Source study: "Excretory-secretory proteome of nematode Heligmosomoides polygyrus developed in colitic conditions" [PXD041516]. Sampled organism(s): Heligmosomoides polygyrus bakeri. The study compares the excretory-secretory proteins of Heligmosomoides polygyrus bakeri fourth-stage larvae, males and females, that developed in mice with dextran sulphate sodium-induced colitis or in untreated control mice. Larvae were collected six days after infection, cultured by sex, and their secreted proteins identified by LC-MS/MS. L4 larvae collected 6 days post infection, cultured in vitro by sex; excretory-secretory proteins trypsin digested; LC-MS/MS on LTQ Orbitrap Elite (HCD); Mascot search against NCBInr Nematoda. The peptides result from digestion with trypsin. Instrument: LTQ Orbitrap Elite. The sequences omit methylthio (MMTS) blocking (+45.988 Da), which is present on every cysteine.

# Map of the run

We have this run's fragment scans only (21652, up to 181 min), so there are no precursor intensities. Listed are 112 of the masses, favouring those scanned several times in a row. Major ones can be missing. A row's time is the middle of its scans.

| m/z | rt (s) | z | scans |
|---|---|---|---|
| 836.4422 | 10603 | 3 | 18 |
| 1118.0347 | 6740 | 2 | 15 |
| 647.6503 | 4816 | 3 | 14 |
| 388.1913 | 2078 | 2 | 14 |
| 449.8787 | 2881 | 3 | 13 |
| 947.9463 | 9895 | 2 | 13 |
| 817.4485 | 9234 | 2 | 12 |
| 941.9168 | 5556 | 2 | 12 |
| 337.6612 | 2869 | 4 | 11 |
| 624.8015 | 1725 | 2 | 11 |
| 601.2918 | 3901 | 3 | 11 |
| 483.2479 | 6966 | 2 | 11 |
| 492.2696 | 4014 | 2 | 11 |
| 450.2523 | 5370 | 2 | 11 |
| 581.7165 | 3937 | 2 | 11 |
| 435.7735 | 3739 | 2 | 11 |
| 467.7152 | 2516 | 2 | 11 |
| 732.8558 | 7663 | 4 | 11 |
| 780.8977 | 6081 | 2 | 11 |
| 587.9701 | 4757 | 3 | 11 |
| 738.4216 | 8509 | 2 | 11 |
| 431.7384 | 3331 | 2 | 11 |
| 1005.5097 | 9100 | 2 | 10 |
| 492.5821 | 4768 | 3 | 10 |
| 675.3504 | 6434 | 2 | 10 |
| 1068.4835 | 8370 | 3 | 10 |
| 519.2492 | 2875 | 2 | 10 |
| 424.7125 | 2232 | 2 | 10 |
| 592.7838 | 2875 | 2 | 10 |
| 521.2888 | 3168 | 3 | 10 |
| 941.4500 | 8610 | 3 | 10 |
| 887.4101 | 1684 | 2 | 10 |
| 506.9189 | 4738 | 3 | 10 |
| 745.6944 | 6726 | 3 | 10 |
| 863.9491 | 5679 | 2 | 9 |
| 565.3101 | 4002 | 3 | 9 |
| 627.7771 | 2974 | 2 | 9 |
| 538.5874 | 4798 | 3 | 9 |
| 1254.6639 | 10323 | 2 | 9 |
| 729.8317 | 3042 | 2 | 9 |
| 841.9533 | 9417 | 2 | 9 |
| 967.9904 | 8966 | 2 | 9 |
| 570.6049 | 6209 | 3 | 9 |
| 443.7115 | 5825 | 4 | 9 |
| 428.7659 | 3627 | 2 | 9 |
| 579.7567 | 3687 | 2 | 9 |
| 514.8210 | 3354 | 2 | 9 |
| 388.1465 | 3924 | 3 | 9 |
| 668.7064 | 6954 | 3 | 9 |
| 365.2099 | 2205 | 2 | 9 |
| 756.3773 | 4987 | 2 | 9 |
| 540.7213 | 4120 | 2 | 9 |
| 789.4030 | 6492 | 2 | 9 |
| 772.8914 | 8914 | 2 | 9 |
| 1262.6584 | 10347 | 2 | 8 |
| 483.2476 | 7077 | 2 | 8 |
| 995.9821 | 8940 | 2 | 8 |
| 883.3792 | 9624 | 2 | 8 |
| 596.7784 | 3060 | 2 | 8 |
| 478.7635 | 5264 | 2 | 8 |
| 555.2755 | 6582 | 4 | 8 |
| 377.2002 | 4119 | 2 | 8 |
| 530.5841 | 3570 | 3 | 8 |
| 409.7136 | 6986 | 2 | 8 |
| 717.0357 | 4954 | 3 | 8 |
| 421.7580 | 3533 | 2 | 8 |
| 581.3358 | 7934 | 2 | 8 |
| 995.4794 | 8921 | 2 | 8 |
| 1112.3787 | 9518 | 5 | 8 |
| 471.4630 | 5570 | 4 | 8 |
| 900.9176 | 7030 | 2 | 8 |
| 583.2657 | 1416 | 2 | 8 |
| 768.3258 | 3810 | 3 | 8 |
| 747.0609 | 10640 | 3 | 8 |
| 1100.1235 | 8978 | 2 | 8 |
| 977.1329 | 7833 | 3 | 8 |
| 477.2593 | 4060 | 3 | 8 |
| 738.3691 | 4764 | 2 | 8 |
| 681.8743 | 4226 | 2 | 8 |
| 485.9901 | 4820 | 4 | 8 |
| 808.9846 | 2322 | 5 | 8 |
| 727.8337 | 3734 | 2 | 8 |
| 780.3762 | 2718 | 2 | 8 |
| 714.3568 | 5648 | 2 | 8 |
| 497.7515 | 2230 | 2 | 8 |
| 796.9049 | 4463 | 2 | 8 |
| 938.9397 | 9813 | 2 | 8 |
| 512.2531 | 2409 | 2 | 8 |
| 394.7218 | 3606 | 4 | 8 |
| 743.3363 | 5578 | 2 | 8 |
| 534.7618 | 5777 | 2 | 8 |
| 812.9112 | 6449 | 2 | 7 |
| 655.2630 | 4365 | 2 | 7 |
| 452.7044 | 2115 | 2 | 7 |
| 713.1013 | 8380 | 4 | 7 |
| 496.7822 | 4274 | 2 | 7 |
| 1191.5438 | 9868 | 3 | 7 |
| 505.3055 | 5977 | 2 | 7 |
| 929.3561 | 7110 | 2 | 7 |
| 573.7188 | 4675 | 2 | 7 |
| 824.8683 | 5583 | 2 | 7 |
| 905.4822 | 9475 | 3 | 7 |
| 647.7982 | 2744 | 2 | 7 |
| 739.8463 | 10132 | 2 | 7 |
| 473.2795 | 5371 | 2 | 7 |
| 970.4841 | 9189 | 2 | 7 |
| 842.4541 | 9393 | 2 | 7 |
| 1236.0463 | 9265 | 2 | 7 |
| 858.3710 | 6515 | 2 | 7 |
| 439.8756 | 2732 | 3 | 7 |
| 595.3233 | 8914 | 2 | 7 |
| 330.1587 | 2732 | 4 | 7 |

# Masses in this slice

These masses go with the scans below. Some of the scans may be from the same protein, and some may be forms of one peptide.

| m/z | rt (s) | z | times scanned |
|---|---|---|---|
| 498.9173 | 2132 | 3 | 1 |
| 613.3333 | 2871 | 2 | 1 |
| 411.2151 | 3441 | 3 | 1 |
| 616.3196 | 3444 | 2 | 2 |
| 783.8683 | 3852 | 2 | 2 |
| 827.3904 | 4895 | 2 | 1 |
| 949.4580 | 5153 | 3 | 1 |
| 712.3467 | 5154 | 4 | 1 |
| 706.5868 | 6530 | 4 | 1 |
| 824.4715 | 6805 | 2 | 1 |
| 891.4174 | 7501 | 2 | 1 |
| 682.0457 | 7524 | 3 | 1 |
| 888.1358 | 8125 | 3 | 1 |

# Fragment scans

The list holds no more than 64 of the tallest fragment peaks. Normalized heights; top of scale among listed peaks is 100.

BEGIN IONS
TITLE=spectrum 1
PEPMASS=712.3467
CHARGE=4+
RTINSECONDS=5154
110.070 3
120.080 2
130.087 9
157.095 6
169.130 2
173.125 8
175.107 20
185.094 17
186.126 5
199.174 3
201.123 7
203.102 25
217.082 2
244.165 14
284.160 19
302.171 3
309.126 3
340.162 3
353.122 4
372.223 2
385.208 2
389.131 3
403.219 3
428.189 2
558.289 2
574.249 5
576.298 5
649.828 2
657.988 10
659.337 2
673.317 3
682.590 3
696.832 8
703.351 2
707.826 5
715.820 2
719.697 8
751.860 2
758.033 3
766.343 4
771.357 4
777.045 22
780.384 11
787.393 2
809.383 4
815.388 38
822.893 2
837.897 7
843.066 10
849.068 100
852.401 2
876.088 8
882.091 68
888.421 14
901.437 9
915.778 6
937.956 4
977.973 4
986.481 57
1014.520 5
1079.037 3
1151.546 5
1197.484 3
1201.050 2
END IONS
Peptide: TTVTDGDGKPVTDGGFFHINQTGEQPK (99%)
From: C1q domain-containing protein (HPBE_LOCUS13512, A0A183FY25)
Fragment annotation:
y_2+ 244.165
y_3+ 372.223
y_5+ 558.289
y_6+ 659.337
y_7+ 787.393
y_8+ 901.437
y_9+ 1014.520
y_10++ 576.298
y_11++ 649.828
y_14++ 780.384
y_15++ 837.897
y_16++ 888.421
y_17++ 937.956
y_18++ 986.481
y_18+++ 657.988
y_20++ 1079.037
y_20+++ 719.697
y_21+++ 758.033
y_22+++ 777.045
y_23+++ 815.388
y_24+++ 849.068
y_25+++ 882.091
y_26+++ 915.778
b_2+ 203.102
b_3+ 302.171
b_4+ 403.219
y_1-NH3+ 130.087
y_18-NH3++ 977.973
b_2-H2O+ 185.094
b_3-H2O+ 284.160
b_4-H2O+ 385.208
b_16-NH3++ 766.343
a_2+ 175.107
int(TV) 201.123
int(TD) 217.082
int(TDGD) 389.131
imm. H 110.070
imm. F 120.080

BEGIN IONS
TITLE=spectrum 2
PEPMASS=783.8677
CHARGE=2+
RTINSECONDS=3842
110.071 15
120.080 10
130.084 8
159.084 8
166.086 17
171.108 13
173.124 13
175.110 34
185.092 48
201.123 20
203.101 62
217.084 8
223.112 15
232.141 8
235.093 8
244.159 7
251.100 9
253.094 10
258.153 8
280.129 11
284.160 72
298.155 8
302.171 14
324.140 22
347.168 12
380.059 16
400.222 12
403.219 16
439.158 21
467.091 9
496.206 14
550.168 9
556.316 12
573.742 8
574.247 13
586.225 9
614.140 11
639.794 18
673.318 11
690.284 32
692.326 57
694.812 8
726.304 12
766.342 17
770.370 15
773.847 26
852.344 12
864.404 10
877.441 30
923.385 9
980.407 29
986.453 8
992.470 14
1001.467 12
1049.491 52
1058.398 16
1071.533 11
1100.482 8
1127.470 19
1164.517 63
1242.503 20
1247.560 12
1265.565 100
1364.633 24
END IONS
Against scan 1, the neutral mass is about 1279.64 Da lighter. The peaks in common include scan 1's b_2+, b_3+ and b_4+.
Peptide: TTVTDGDGKPVTDGGF (99%)
From: C1q domain-containing protein (HPBE_LOCUS13512, A0A183FY25)
Fragment annotation:
y_1+ 166.086
y_3+ 280.129
y_5+ 496.206
y_7+ 692.326
y_9+ 877.441
y_10+ 992.470
y_11+ 1049.491
y_12+ 1164.517
y_13+ 1265.565
y_14+ 1364.633
b_2+ 203.101
b_3+ 302.171
b_4+ 403.219
b_11+ 1071.533
y_12-NH3++ 574.247
y_13-H2O+ 1247.560
b_2-H2O+ 185.092
b_3-H2O+ 284.160
a_2+ 175.110
int(TV) 201.123
int(TD) 217.084
imm. F 120.080

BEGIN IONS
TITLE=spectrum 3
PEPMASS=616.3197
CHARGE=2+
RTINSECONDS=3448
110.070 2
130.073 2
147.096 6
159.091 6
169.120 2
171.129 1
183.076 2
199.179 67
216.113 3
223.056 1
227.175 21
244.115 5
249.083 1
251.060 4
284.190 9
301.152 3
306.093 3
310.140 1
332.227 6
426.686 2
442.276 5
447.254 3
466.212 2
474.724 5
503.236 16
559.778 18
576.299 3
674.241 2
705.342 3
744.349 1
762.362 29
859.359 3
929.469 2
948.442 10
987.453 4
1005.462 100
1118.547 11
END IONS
Peptide: IIGWGEEDGKK (99%)
From: Pept_C1 domain-containing protein (HPBE_LOCUS12102, A0A183FV18)
Fragment annotation:
y_3+ 332.227
y_4+ 447.254
y_5+ 576.299
y_6+ 705.342
y_7+ 762.362
y_8+ 948.442
y_8++ 474.724
y_9+ 1005.462
y_9++ 503.236
y_10+ 1118.547
y_10++ 559.778
b_2+ 227.175
y_7-H2O+ 744.349
y_8-NH3++ 466.212
y_9-H2O+ 987.453
a_2+ 199.179
int(DGK) 301.152
imm. W 159.091

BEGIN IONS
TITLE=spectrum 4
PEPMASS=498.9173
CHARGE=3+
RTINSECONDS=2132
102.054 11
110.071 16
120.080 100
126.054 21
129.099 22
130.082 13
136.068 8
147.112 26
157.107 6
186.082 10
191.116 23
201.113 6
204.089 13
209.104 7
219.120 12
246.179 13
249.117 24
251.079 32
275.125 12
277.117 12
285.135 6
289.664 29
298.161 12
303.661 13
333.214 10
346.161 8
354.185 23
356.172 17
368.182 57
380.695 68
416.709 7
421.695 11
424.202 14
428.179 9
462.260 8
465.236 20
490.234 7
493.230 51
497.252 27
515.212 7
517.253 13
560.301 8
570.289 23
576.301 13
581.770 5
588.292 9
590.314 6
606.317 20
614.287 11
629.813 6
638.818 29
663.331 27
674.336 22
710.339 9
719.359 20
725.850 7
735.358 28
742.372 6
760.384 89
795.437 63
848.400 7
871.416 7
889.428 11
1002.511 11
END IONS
Peptide: FAHHIEPSNESVK (99%)
From: hydroxyacylglutathione hydrolase (HPBE_LOCUS8156, A0A3P7ZBS5)
Fragment annotation:
y_1+ 147.112
y_2+ 246.179
y_3+ 333.214
y_4+ 462.260
y_5+ 576.301
y_6+ 663.331
y_7+ 760.384
y_7++ 380.695
y_8+ 889.428
y_9+ 1002.511
y_10++ 570.289
y_11++ 638.818
y_12++ 674.336
b_3+ 356.172
b_4+ 493.230
b_5+ 606.317
b_5++ 303.661
b_6+ 735.358
b_6++ 368.182
b_7++ 416.709
b_10++ 581.770
y_7-H2O+ 742.372
y_8-H2O+ 871.416
y_11-H2O++ 629.813
a_2+ 191.116
a_4+ 465.236
int(AH) 209.104
int(HH) 275.125
int(AHH) 346.161
int(EPSN) 428.179
int(PSNES) 515.212
int(HHIE) 517.253
imm. E 102.054
imm. H 110.071
imm. F 120.080

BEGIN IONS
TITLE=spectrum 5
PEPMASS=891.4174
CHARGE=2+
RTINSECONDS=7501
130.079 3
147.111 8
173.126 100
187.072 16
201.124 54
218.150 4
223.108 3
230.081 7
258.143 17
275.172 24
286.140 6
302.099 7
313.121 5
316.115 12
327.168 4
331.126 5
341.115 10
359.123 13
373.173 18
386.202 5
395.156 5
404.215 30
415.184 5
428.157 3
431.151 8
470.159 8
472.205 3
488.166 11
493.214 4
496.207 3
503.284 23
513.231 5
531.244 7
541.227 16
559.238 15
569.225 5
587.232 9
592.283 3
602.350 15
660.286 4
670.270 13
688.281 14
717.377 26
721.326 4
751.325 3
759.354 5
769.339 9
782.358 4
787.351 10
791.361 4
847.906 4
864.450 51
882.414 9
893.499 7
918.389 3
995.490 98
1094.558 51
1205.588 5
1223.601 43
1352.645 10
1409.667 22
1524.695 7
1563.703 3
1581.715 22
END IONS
Peptide: SLGDGEEVMFDVVEGAK (99%)
From: CSD_1 domain-containing protein (A0A183FJ19)
Fragment annotation:
y_1+ 147.111
y_2+ 218.150
y_3+ 275.172
y_4+ 404.215
y_5+ 503.284
y_6+ 602.350
y_7+ 717.377
y_8+ 864.450
y_9+ 995.490
y_10+ 1094.558
y_11+ 1223.601
y_12+ 1352.645
y_13+ 1409.667
y_14+ 1524.695
y_15+ 1581.715
y_15++ 791.361
y_16++ 847.906
b_2+ 201.124
b_3+ 258.143
b_4+ 373.173
b_6+ 559.238
b_7+ 688.281
b_8+ 787.351
b_9+ 918.389
y_4-H2O+ 386.202
y_11-H2O+ 1205.588
y_15-H2O+ 1563.703
y_15-H2O++ 782.358
b_6-H2O+ 541.227
b_7-H2O+ 670.270
b_8-H2O+ 769.339
a_6+ 531.244
a_7+ 660.286
a_8+ 759.354
prec-H2O++ 882.414
int(GE) 187.072
int(LGD) 286.140
int(DGE) 302.099
int(GEE) 316.115
int(GDGE) 359.123
int(GEEV) 415.184
int(VMFD) 493.214

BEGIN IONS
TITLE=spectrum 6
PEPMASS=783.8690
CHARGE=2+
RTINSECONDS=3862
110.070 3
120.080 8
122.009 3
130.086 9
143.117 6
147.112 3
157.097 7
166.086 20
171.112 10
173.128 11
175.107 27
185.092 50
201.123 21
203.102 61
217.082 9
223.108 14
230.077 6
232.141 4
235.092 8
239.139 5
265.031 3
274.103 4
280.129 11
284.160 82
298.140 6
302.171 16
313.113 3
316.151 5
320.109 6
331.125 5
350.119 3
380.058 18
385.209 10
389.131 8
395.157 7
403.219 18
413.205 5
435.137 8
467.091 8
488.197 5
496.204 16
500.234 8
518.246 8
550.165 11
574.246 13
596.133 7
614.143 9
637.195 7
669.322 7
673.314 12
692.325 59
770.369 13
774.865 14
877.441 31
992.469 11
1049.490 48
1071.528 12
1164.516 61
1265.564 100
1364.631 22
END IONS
Same precursor as scan 2 and at about the same time. The peaks in common include scan 2's y_5+, y_7+, y_9+, y_10+, y_11+, y_12+, y_13+ and y_14+.
Peptide: TTVTDGDGKPVTDGGF (99%)
From: C1q domain-containing protein (HPBE_LOCUS13512, A0A183FY25)
Fragment annotation:
y_1+ 166.086
y_2+ 223.108
y_3+ 280.129
y_4+ 395.157
y_5+ 496.204
y_7+ 692.325
y_9+ 877.441
y_10+ 992.469
y_11+ 1049.490
y_12+ 1164.516
y_13+ 1265.564
y_14+ 1364.631
b_2+ 203.102
b_3+ 302.171
b_4+ 403.219
b_5+ 518.246
b_11+ 1071.528
y_12-NH3++ 574.246
b_2-H2O+ 185.092
b_3-H2O+ 284.160
b_4-H2O+ 385.209
b_5-H2O+ 500.234
a_2+ 175.107
prec-H2O++ 774.865
int(TV-CO) 173.128
int(TV) 201.123
int(TD) 217.082
int(GDG) 230.077
int(TDG) 274.103
int(VTD-H2O) 298.140
int(VTD) 316.151
int(TDGG) 331.125
int(TDGD) 389.131
int(PVTD) 413.205
imm. F 120.080

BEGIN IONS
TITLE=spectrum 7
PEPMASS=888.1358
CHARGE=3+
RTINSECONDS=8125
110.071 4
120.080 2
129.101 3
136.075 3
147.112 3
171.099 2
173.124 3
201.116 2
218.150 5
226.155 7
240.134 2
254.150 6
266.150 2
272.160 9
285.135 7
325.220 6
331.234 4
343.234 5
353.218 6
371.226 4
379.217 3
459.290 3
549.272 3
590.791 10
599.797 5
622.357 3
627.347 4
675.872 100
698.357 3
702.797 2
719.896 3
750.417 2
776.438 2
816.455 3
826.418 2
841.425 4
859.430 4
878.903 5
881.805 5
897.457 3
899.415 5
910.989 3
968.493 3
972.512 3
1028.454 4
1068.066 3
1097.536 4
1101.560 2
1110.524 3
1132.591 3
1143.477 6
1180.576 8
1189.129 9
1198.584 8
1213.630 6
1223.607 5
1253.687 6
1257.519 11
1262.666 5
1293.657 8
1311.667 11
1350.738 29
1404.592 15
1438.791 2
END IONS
Peptide: YNAIHVGAAAETIPPALIEQLAEGGR isolated at M+1 (90%)
From: Protein-L-isoaspartate(D-aspartate) O-methyltransferase (HPBE_LOCUS8497, A0A3P7ZFG4)
Fragment annotation:
y_8+ 859.430
y_9+ 972.512
y_12+ 1253.687
y_12++ 627.347
y_13+ 1350.738
y_13++ 675.872
b_6+ 698.357
b_8+ 826.418
b_9+ 897.457
b_10+ 968.493
b_11+ 1097.536
b_11++ 549.272
b_12+ 1198.584
b_12++ 599.797
b_13+ 1311.667
y_8-H2O+ 841.425
b_12-H2O+ 1180.576
b_12-H2O++ 590.791
b_13-H2O+ 1293.657
prec-H2O+++ 881.805
int(PPA) 266.150
imm. H 110.071
imm. Y 136.075

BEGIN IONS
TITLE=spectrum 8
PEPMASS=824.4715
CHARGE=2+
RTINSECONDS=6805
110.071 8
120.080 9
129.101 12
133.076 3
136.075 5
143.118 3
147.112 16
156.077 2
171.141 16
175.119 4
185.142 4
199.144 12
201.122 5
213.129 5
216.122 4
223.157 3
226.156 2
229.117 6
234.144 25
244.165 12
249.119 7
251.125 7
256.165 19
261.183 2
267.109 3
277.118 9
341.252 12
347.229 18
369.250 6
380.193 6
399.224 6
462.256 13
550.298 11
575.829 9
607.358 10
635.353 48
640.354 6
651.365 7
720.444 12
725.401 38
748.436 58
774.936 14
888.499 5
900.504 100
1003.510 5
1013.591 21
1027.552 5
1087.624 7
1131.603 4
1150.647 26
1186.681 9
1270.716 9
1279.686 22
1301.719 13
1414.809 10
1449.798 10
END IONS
Peptide: VVGIEHIPELVDLSK (99%)
From: Protein-L-isoaspartate(D-aspartate) O-methyltransferase (HPBE_LOCUS8497, A0A3P7ZFG4)
Fragment annotation:
y_1+ 147.112
y_2+ 234.144
y_3+ 347.229
y_4+ 462.256
y_8+ 900.504
y_9+ 1013.591
y_10+ 1150.647
y_10++ 575.829
y_11+ 1279.686
y_11++ 640.354
y_13+ 1449.798
y_13++ 725.401
y_14++ 774.936
b_2+ 199.144
b_3+ 256.165
b_4+ 369.250
b_6+ 635.353
b_7+ 748.436
b_10+ 1087.624
b_11+ 1186.681
b_12+ 1301.719
b_12++ 651.365
b_13+ 1414.809
y_1-H2O+ 129.101
a_4+ 341.252
a_6+ 607.358
a_7+ 720.444
int(LS) 201.122
int(DL) 229.117
int(EH) 267.109
int(IEH) 380.193
int(VGIE) 399.224
imm. H 110.071

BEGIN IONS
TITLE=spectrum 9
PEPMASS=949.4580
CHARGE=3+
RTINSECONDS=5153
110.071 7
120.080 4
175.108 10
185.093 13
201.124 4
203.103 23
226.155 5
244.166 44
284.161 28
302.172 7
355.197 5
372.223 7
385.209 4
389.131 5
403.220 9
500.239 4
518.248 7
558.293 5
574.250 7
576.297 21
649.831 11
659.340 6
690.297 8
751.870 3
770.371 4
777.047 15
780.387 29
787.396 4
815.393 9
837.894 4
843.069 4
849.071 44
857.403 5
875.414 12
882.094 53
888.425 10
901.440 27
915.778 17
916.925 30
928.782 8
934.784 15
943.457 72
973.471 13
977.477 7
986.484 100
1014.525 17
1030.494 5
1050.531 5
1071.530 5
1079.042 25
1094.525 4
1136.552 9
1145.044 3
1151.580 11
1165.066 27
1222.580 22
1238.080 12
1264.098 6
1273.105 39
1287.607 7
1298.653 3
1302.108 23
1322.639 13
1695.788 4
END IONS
The same neutral mass as scan 1, in a different charge state and at about the same time. The peaks in common include scan 1's y_14++, y_15++, y_16++, y_18++, y_20++, y_24+++, y_25+++ and y_26+++.
Peptide: TTVTDGDGKPVTDGGFFHINQTGEQPK (99%)
From: C1q domain-containing protein (HPBE_LOCUS13512, A0A183FY25)
Fragment annotation:
y_2+ 244.166
y_3+ 372.223
y_5+ 558.293
y_6+ 659.340
y_7+ 787.396
y_8+ 901.440
y_9+ 1014.525
y_10+ 1151.580
y_10++ 576.297
y_11+ 1298.653
y_11++ 649.831
y_13++ 751.870
y_14++ 780.387
y_15++ 837.894
y_16++ 888.425
y_18++ 986.484
y_19++ 1050.531
y_20++ 1079.042
y_21++ 1136.552
y_22++ 1165.066
y_23++ 1222.580
y_24++ 1273.105
y_24+++ 849.071
y_25++ 1322.639
y_25+++ 882.094
y_26+++ 915.778
b_2+ 203.103
b_3+ 302.172
b_4+ 403.220
b_5+ 518.248
b_7+ 690.297
b_9+ 875.414
b_11+ 1071.530
b_13+ 1287.607
b_17+ 1695.788
b_18++ 916.925
b_19++ 973.471
b_20++ 1030.494
b_21++ 1094.525
b_22++ 1145.044
b_24++ 1238.080
b_25++ 1302.108
y_2-H2O+ 226.155
y_3-NH3+ 355.197
y_7-NH3+ 770.371
y_18-H2O++ 977.477
y_24-H2O++ 1264.098
b_2-H2O+ 185.093
b_3-H2O+ 284.161
b_4-H2O+ 385.209
b_5-H2O+ 500.239
b_9-H2O+ 857.403
a_2+ 175.108
prec-H2O+++ 943.457
int(TV) 201.124
int(TDGD) 389.131
imm. H 110.071
imm. F 120.080

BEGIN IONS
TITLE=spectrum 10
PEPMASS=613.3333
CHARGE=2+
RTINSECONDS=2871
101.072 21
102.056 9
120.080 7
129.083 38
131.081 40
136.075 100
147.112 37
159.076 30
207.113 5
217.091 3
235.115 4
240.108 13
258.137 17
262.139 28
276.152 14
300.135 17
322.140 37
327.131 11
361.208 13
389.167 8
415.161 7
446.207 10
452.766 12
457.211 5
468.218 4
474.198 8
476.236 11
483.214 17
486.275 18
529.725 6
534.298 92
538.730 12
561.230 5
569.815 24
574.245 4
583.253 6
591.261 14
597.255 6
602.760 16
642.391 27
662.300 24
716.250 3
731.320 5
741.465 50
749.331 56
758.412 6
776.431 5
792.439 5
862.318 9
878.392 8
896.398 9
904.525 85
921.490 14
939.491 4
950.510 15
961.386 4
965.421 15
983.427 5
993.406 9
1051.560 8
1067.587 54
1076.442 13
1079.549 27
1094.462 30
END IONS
Peptide: SAYYVRPIEK (99%)
From: Pept_C1 domain-containing protein (HPBE_LOCUS12102, A0A183FV18)
Fragment annotation:
y_1+ 147.112
y_2+ 276.152
y_5+ 642.391
y_6+ 741.465
y_7+ 904.525
y_7++ 452.766
y_8+ 1067.587
y_8++ 534.298
y_9++ 569.815
b_2+ 159.076
b_3+ 322.140
b_8+ 950.510
b_9+ 1079.549
a_2+ 131.081
a_9+ 1051.560
int(YY) 327.131
imm. E 102.056
imm. Y 136.075

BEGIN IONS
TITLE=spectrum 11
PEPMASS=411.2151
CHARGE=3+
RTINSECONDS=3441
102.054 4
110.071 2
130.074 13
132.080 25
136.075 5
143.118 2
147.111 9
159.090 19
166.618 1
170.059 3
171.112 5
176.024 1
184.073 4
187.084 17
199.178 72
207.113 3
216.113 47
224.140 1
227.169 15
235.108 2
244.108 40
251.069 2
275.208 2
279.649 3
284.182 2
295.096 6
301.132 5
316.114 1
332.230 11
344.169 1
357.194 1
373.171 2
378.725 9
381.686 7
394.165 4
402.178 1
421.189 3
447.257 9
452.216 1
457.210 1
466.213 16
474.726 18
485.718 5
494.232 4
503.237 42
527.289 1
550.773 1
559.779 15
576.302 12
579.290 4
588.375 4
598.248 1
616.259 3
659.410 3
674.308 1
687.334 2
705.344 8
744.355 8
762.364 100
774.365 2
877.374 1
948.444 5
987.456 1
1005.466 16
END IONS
The same neutral mass as scan 3, at another charge and at about the same time. Shared peaks include that scan's y_5+, y_6+, y_7+, y_8+, y_8++, y_9+, y_9++ and y_10++.
Peptide: IIGWGEEDGKK (99%)
From: Pept_C1 domain-containing protein (HPBE_LOCUS12102, A0A183FV18)
Fragment annotation:
y_1+ 147.111
y_2+ 275.208
y_3+ 332.230
y_3++ 166.618
y_4+ 447.257
y_5+ 576.302
y_6+ 705.344
y_7+ 762.364
y_7++ 381.686
y_8+ 948.444
y_8++ 474.726
y_9+ 1005.466
y_9++ 503.237
y_10++ 559.779
y_5-H2O++ 279.649
y_6-H2O+ 687.334
y_6-H2O++ 344.169
y_7-H2O+ 744.355
y_7-NH3++ 373.171
y_8-NH3++ 466.213
y_9-H2O+ 987.456
y_9-H2O++ 494.232
y_10-H2O++ 550.773
int(IG-CO) 143.118
int(IG) 171.112
int(GW-CO) 216.113
int(GW) 244.108
int(GWG) 301.132
int(GEE) 316.114
int(IGW) 357.194
imm. E 102.054
imm. W 159.090

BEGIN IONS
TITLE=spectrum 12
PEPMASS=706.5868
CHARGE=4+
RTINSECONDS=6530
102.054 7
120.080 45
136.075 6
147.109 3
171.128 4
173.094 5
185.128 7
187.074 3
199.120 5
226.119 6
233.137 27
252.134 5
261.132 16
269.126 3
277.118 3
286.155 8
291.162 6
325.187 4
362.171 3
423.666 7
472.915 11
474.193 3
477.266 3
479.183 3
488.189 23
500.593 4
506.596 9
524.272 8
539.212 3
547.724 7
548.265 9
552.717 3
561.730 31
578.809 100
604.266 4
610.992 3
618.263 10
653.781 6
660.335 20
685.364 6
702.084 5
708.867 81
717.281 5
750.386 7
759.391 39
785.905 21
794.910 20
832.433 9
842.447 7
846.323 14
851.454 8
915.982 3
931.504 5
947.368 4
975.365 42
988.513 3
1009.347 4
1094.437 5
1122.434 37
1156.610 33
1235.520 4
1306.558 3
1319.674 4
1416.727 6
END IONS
Peptide: ERPAGCGEEFLATPYPQVFHASVGSK (75%); else other (25%)
Fragment annotation:
y_5+ 477.266
y_7+ 685.364
y_8+ 832.433
y_9+ 931.504
y_11+ 1156.610
y_11++ 578.809
y_12+ 1319.674
y_12++ 660.335
y_13+ 1416.727
y_13++ 708.867
y_13+++ 472.915
y_14++ 759.391
y_14+++ 506.596
y_15++ 794.910
y_16++ 851.454
b_7+ 717.281
b_8+ 846.323
b_8++ 423.666
b_9+ 975.365
b_9++ 488.189
b_10+ 1122.434
b_11+ 1235.520
b_11++ 618.263
b_12+ 1306.558
b_12++ 653.781
y_14-H2O++ 750.386
y_15-H2O++ 785.905
y_16-H2O++ 842.447
y_17-H2O++ 915.982
b_2-NH3+ 269.126
b_9-H2O++ 479.183
b_10-H2O++ 552.717
a_1+ 102.054
a_9+ 947.368
a_10+ 1094.437
prec-H2O++++ 702.084
int(AT) 173.094
int(LA) 185.128
int(PQ) 226.119
int(EF) 277.118
int(PQV) 325.187
int(TPY) 362.171
imm. F 120.080
imm. Y 136.075

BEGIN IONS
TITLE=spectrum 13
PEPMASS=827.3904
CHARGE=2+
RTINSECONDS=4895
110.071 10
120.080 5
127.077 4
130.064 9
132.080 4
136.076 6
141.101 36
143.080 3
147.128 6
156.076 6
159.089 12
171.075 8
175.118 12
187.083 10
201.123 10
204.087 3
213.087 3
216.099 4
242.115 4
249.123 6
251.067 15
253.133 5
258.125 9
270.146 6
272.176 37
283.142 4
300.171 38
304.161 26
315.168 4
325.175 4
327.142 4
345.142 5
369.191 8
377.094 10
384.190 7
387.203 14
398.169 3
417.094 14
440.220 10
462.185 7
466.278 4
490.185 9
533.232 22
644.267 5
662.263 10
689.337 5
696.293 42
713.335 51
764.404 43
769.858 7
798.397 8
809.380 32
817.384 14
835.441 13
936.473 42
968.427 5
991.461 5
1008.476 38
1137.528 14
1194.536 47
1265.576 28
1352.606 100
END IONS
Peptide: IWSAGEAQIYGGDER isolated at M+2 (99%)
From: hydroxyacylglutathione hydrolase (HPBE_LOCUS8156, A0A3P7ZBS5)
Fragment annotation:
y_1+ 175.118
y_2+ 304.161
y_5+ 533.232
y_6+ 696.293
y_7+ 809.380
y_9+ 1008.476
y_10+ 1137.528
y_11+ 1194.536
y_12+ 1265.576
y_13+ 1352.606
y_14++ 769.858
b_2+ 300.171
b_3+ 387.203
y_9-NH3+ 991.461
b_3-H2O+ 369.191
a_2+ 272.176
prec-H2O++ 817.384
int(SAG) 216.099
int(SAGE) 345.142
imm. Y 136.076
imm. W 159.089

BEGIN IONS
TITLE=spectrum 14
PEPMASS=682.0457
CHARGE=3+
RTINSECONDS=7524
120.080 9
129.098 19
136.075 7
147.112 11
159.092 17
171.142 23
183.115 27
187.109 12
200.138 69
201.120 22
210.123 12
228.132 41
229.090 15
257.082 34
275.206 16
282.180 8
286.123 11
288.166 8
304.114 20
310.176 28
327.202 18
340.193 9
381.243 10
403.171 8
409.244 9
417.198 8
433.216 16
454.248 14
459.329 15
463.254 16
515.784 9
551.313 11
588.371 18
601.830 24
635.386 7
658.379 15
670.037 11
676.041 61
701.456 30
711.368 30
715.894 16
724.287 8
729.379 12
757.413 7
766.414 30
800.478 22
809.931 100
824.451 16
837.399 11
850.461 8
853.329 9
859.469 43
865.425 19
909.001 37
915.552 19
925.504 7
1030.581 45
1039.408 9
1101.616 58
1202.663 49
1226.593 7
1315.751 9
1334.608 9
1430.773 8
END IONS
Peptide: QVVVSTDLTADDVLEALKK (99%)
From: Copper transport protein ATOX1 (HPBE_LOCUS14461, A0A3P7ZJ09)
Fragment annotation:
y_1+ 147.112
y_2+ 275.206
y_4+ 459.329
y_5+ 588.371
y_6+ 701.456
y_8+ 915.552
y_9+ 1030.581
y_10+ 1101.616
y_10++ 551.313
y_11+ 1202.663
y_11++ 601.830
y_12+ 1315.751
y_12++ 658.379
y_13+ 1430.773
y_13++ 715.894
y_14++ 766.414
y_15++ 809.931
y_16++ 859.469
y_17++ 909.001
b_2+ 228.132
b_3+ 327.202
b_7+ 729.379
y_14-H2O++ 757.413
y_16-H2O++ 850.461
b_2-H2O+ 210.123
b_3-NH3+ 310.176
b_4-NH3+ 409.244
b_7-H2O+ 711.368
b_8-H2O+ 824.451
b_9-H2O+ 925.504
b_12-H2O+ 1226.593
a_2+ 200.138
prec-H2O+++ 676.041
int(VS) 187.109
int(STD) 304.114
int(STDL) 417.198

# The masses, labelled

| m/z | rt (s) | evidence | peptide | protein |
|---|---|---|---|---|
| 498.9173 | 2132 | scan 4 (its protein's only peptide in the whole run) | FAHHIEPSNESVK | hydroxyacylglutathione hydrolase (A0A3P7ZBS5) (rests on one peptide) |
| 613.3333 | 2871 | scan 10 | SAYYVRPIEK | Pept_C1 domain-containing protein (A0A183FV18) |
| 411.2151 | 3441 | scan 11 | IIGWGEEDGKK | Pept_C1 domain-containing protein (A0A183FV18) |
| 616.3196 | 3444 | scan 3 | IIGWGEEDGKK | Pept_C1 domain-containing protein (A0A183FV18) |
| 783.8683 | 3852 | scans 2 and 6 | TTVTDGDGKPVTDGGF | C1q domain-containing protein (A0A183FY25) |
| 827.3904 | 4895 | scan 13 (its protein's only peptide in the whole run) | IWSAGEAQIYGGDER isolated at M+2 | hydroxyacylglutathione hydrolase (A0A3P7ZBS5) (rests on one peptide) |
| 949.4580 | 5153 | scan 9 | TTVTDGDGKPVTDGGFFHINQTGEQPK | C1q domain-containing protein (A0A183FY25) |
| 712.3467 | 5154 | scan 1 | TTVTDGDGKPVTDGGFFHINQTGEQPK | C1q domain-containing protein (A0A183FY25) |
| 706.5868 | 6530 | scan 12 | ERPAGCGEEFLATPYPQVFHASVGSK (uncertain) | - |
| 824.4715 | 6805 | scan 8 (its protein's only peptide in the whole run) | VVGIEHIPELVDLSK | Protein-L-isoaspartate(D-aspartate) O-methyltransferase (A0A3P7ZFG4) (rests on one peptide) |
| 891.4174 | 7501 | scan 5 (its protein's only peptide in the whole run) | SLGDGEEVMFDVVEGAK | CSD_1 domain-containing protein (A0A183FJ19) (rests on one peptide) |
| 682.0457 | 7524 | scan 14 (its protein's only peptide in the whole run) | QVVVSTDLTADDVLEALKK | Copper transport protein ATOX1 (A0A3P7ZJ09) (rests on one peptide) |
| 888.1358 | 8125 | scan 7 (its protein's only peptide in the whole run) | YNAIHVGAAAETIPPALIEQLAEGGR isolated at M+1 | Protein-L-isoaspartate(D-aspartate) O-methyltransferase (A0A3P7ZFG4) (rests on one peptide) |

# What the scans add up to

- Scans 1, 2, 6 and 9: 2 peptides of C1q domain-containing protein (HPBE_LOCUS13512, A0A183FY25). These scans cover residues 137-163 of its 195 residues.
- Scans 3, 10 and 11: 2 peptides of Pept_C1 domain-containing protein (HPBE_LOCUS12102, A0A183FV18). These scans cover residues 55-64 and 109-119 of its 160 residues.
- Scans 4 and 13: 2 peptides of hydroxyacylglutathione hydrolase (HPBE_LOCUS8156, A0A3P7ZBS5). These scans cover residues 44-58 and 156-168 of its 231 residues.
- Scans 7 and 8: 2 peptides of Protein-L-isoaspartate(D-aspartate) O-methyltransferase (HPBE_LOCUS8497, A0A3P7ZFG4). These scans cover residues 98-112 and 145-170 of its 218 residues.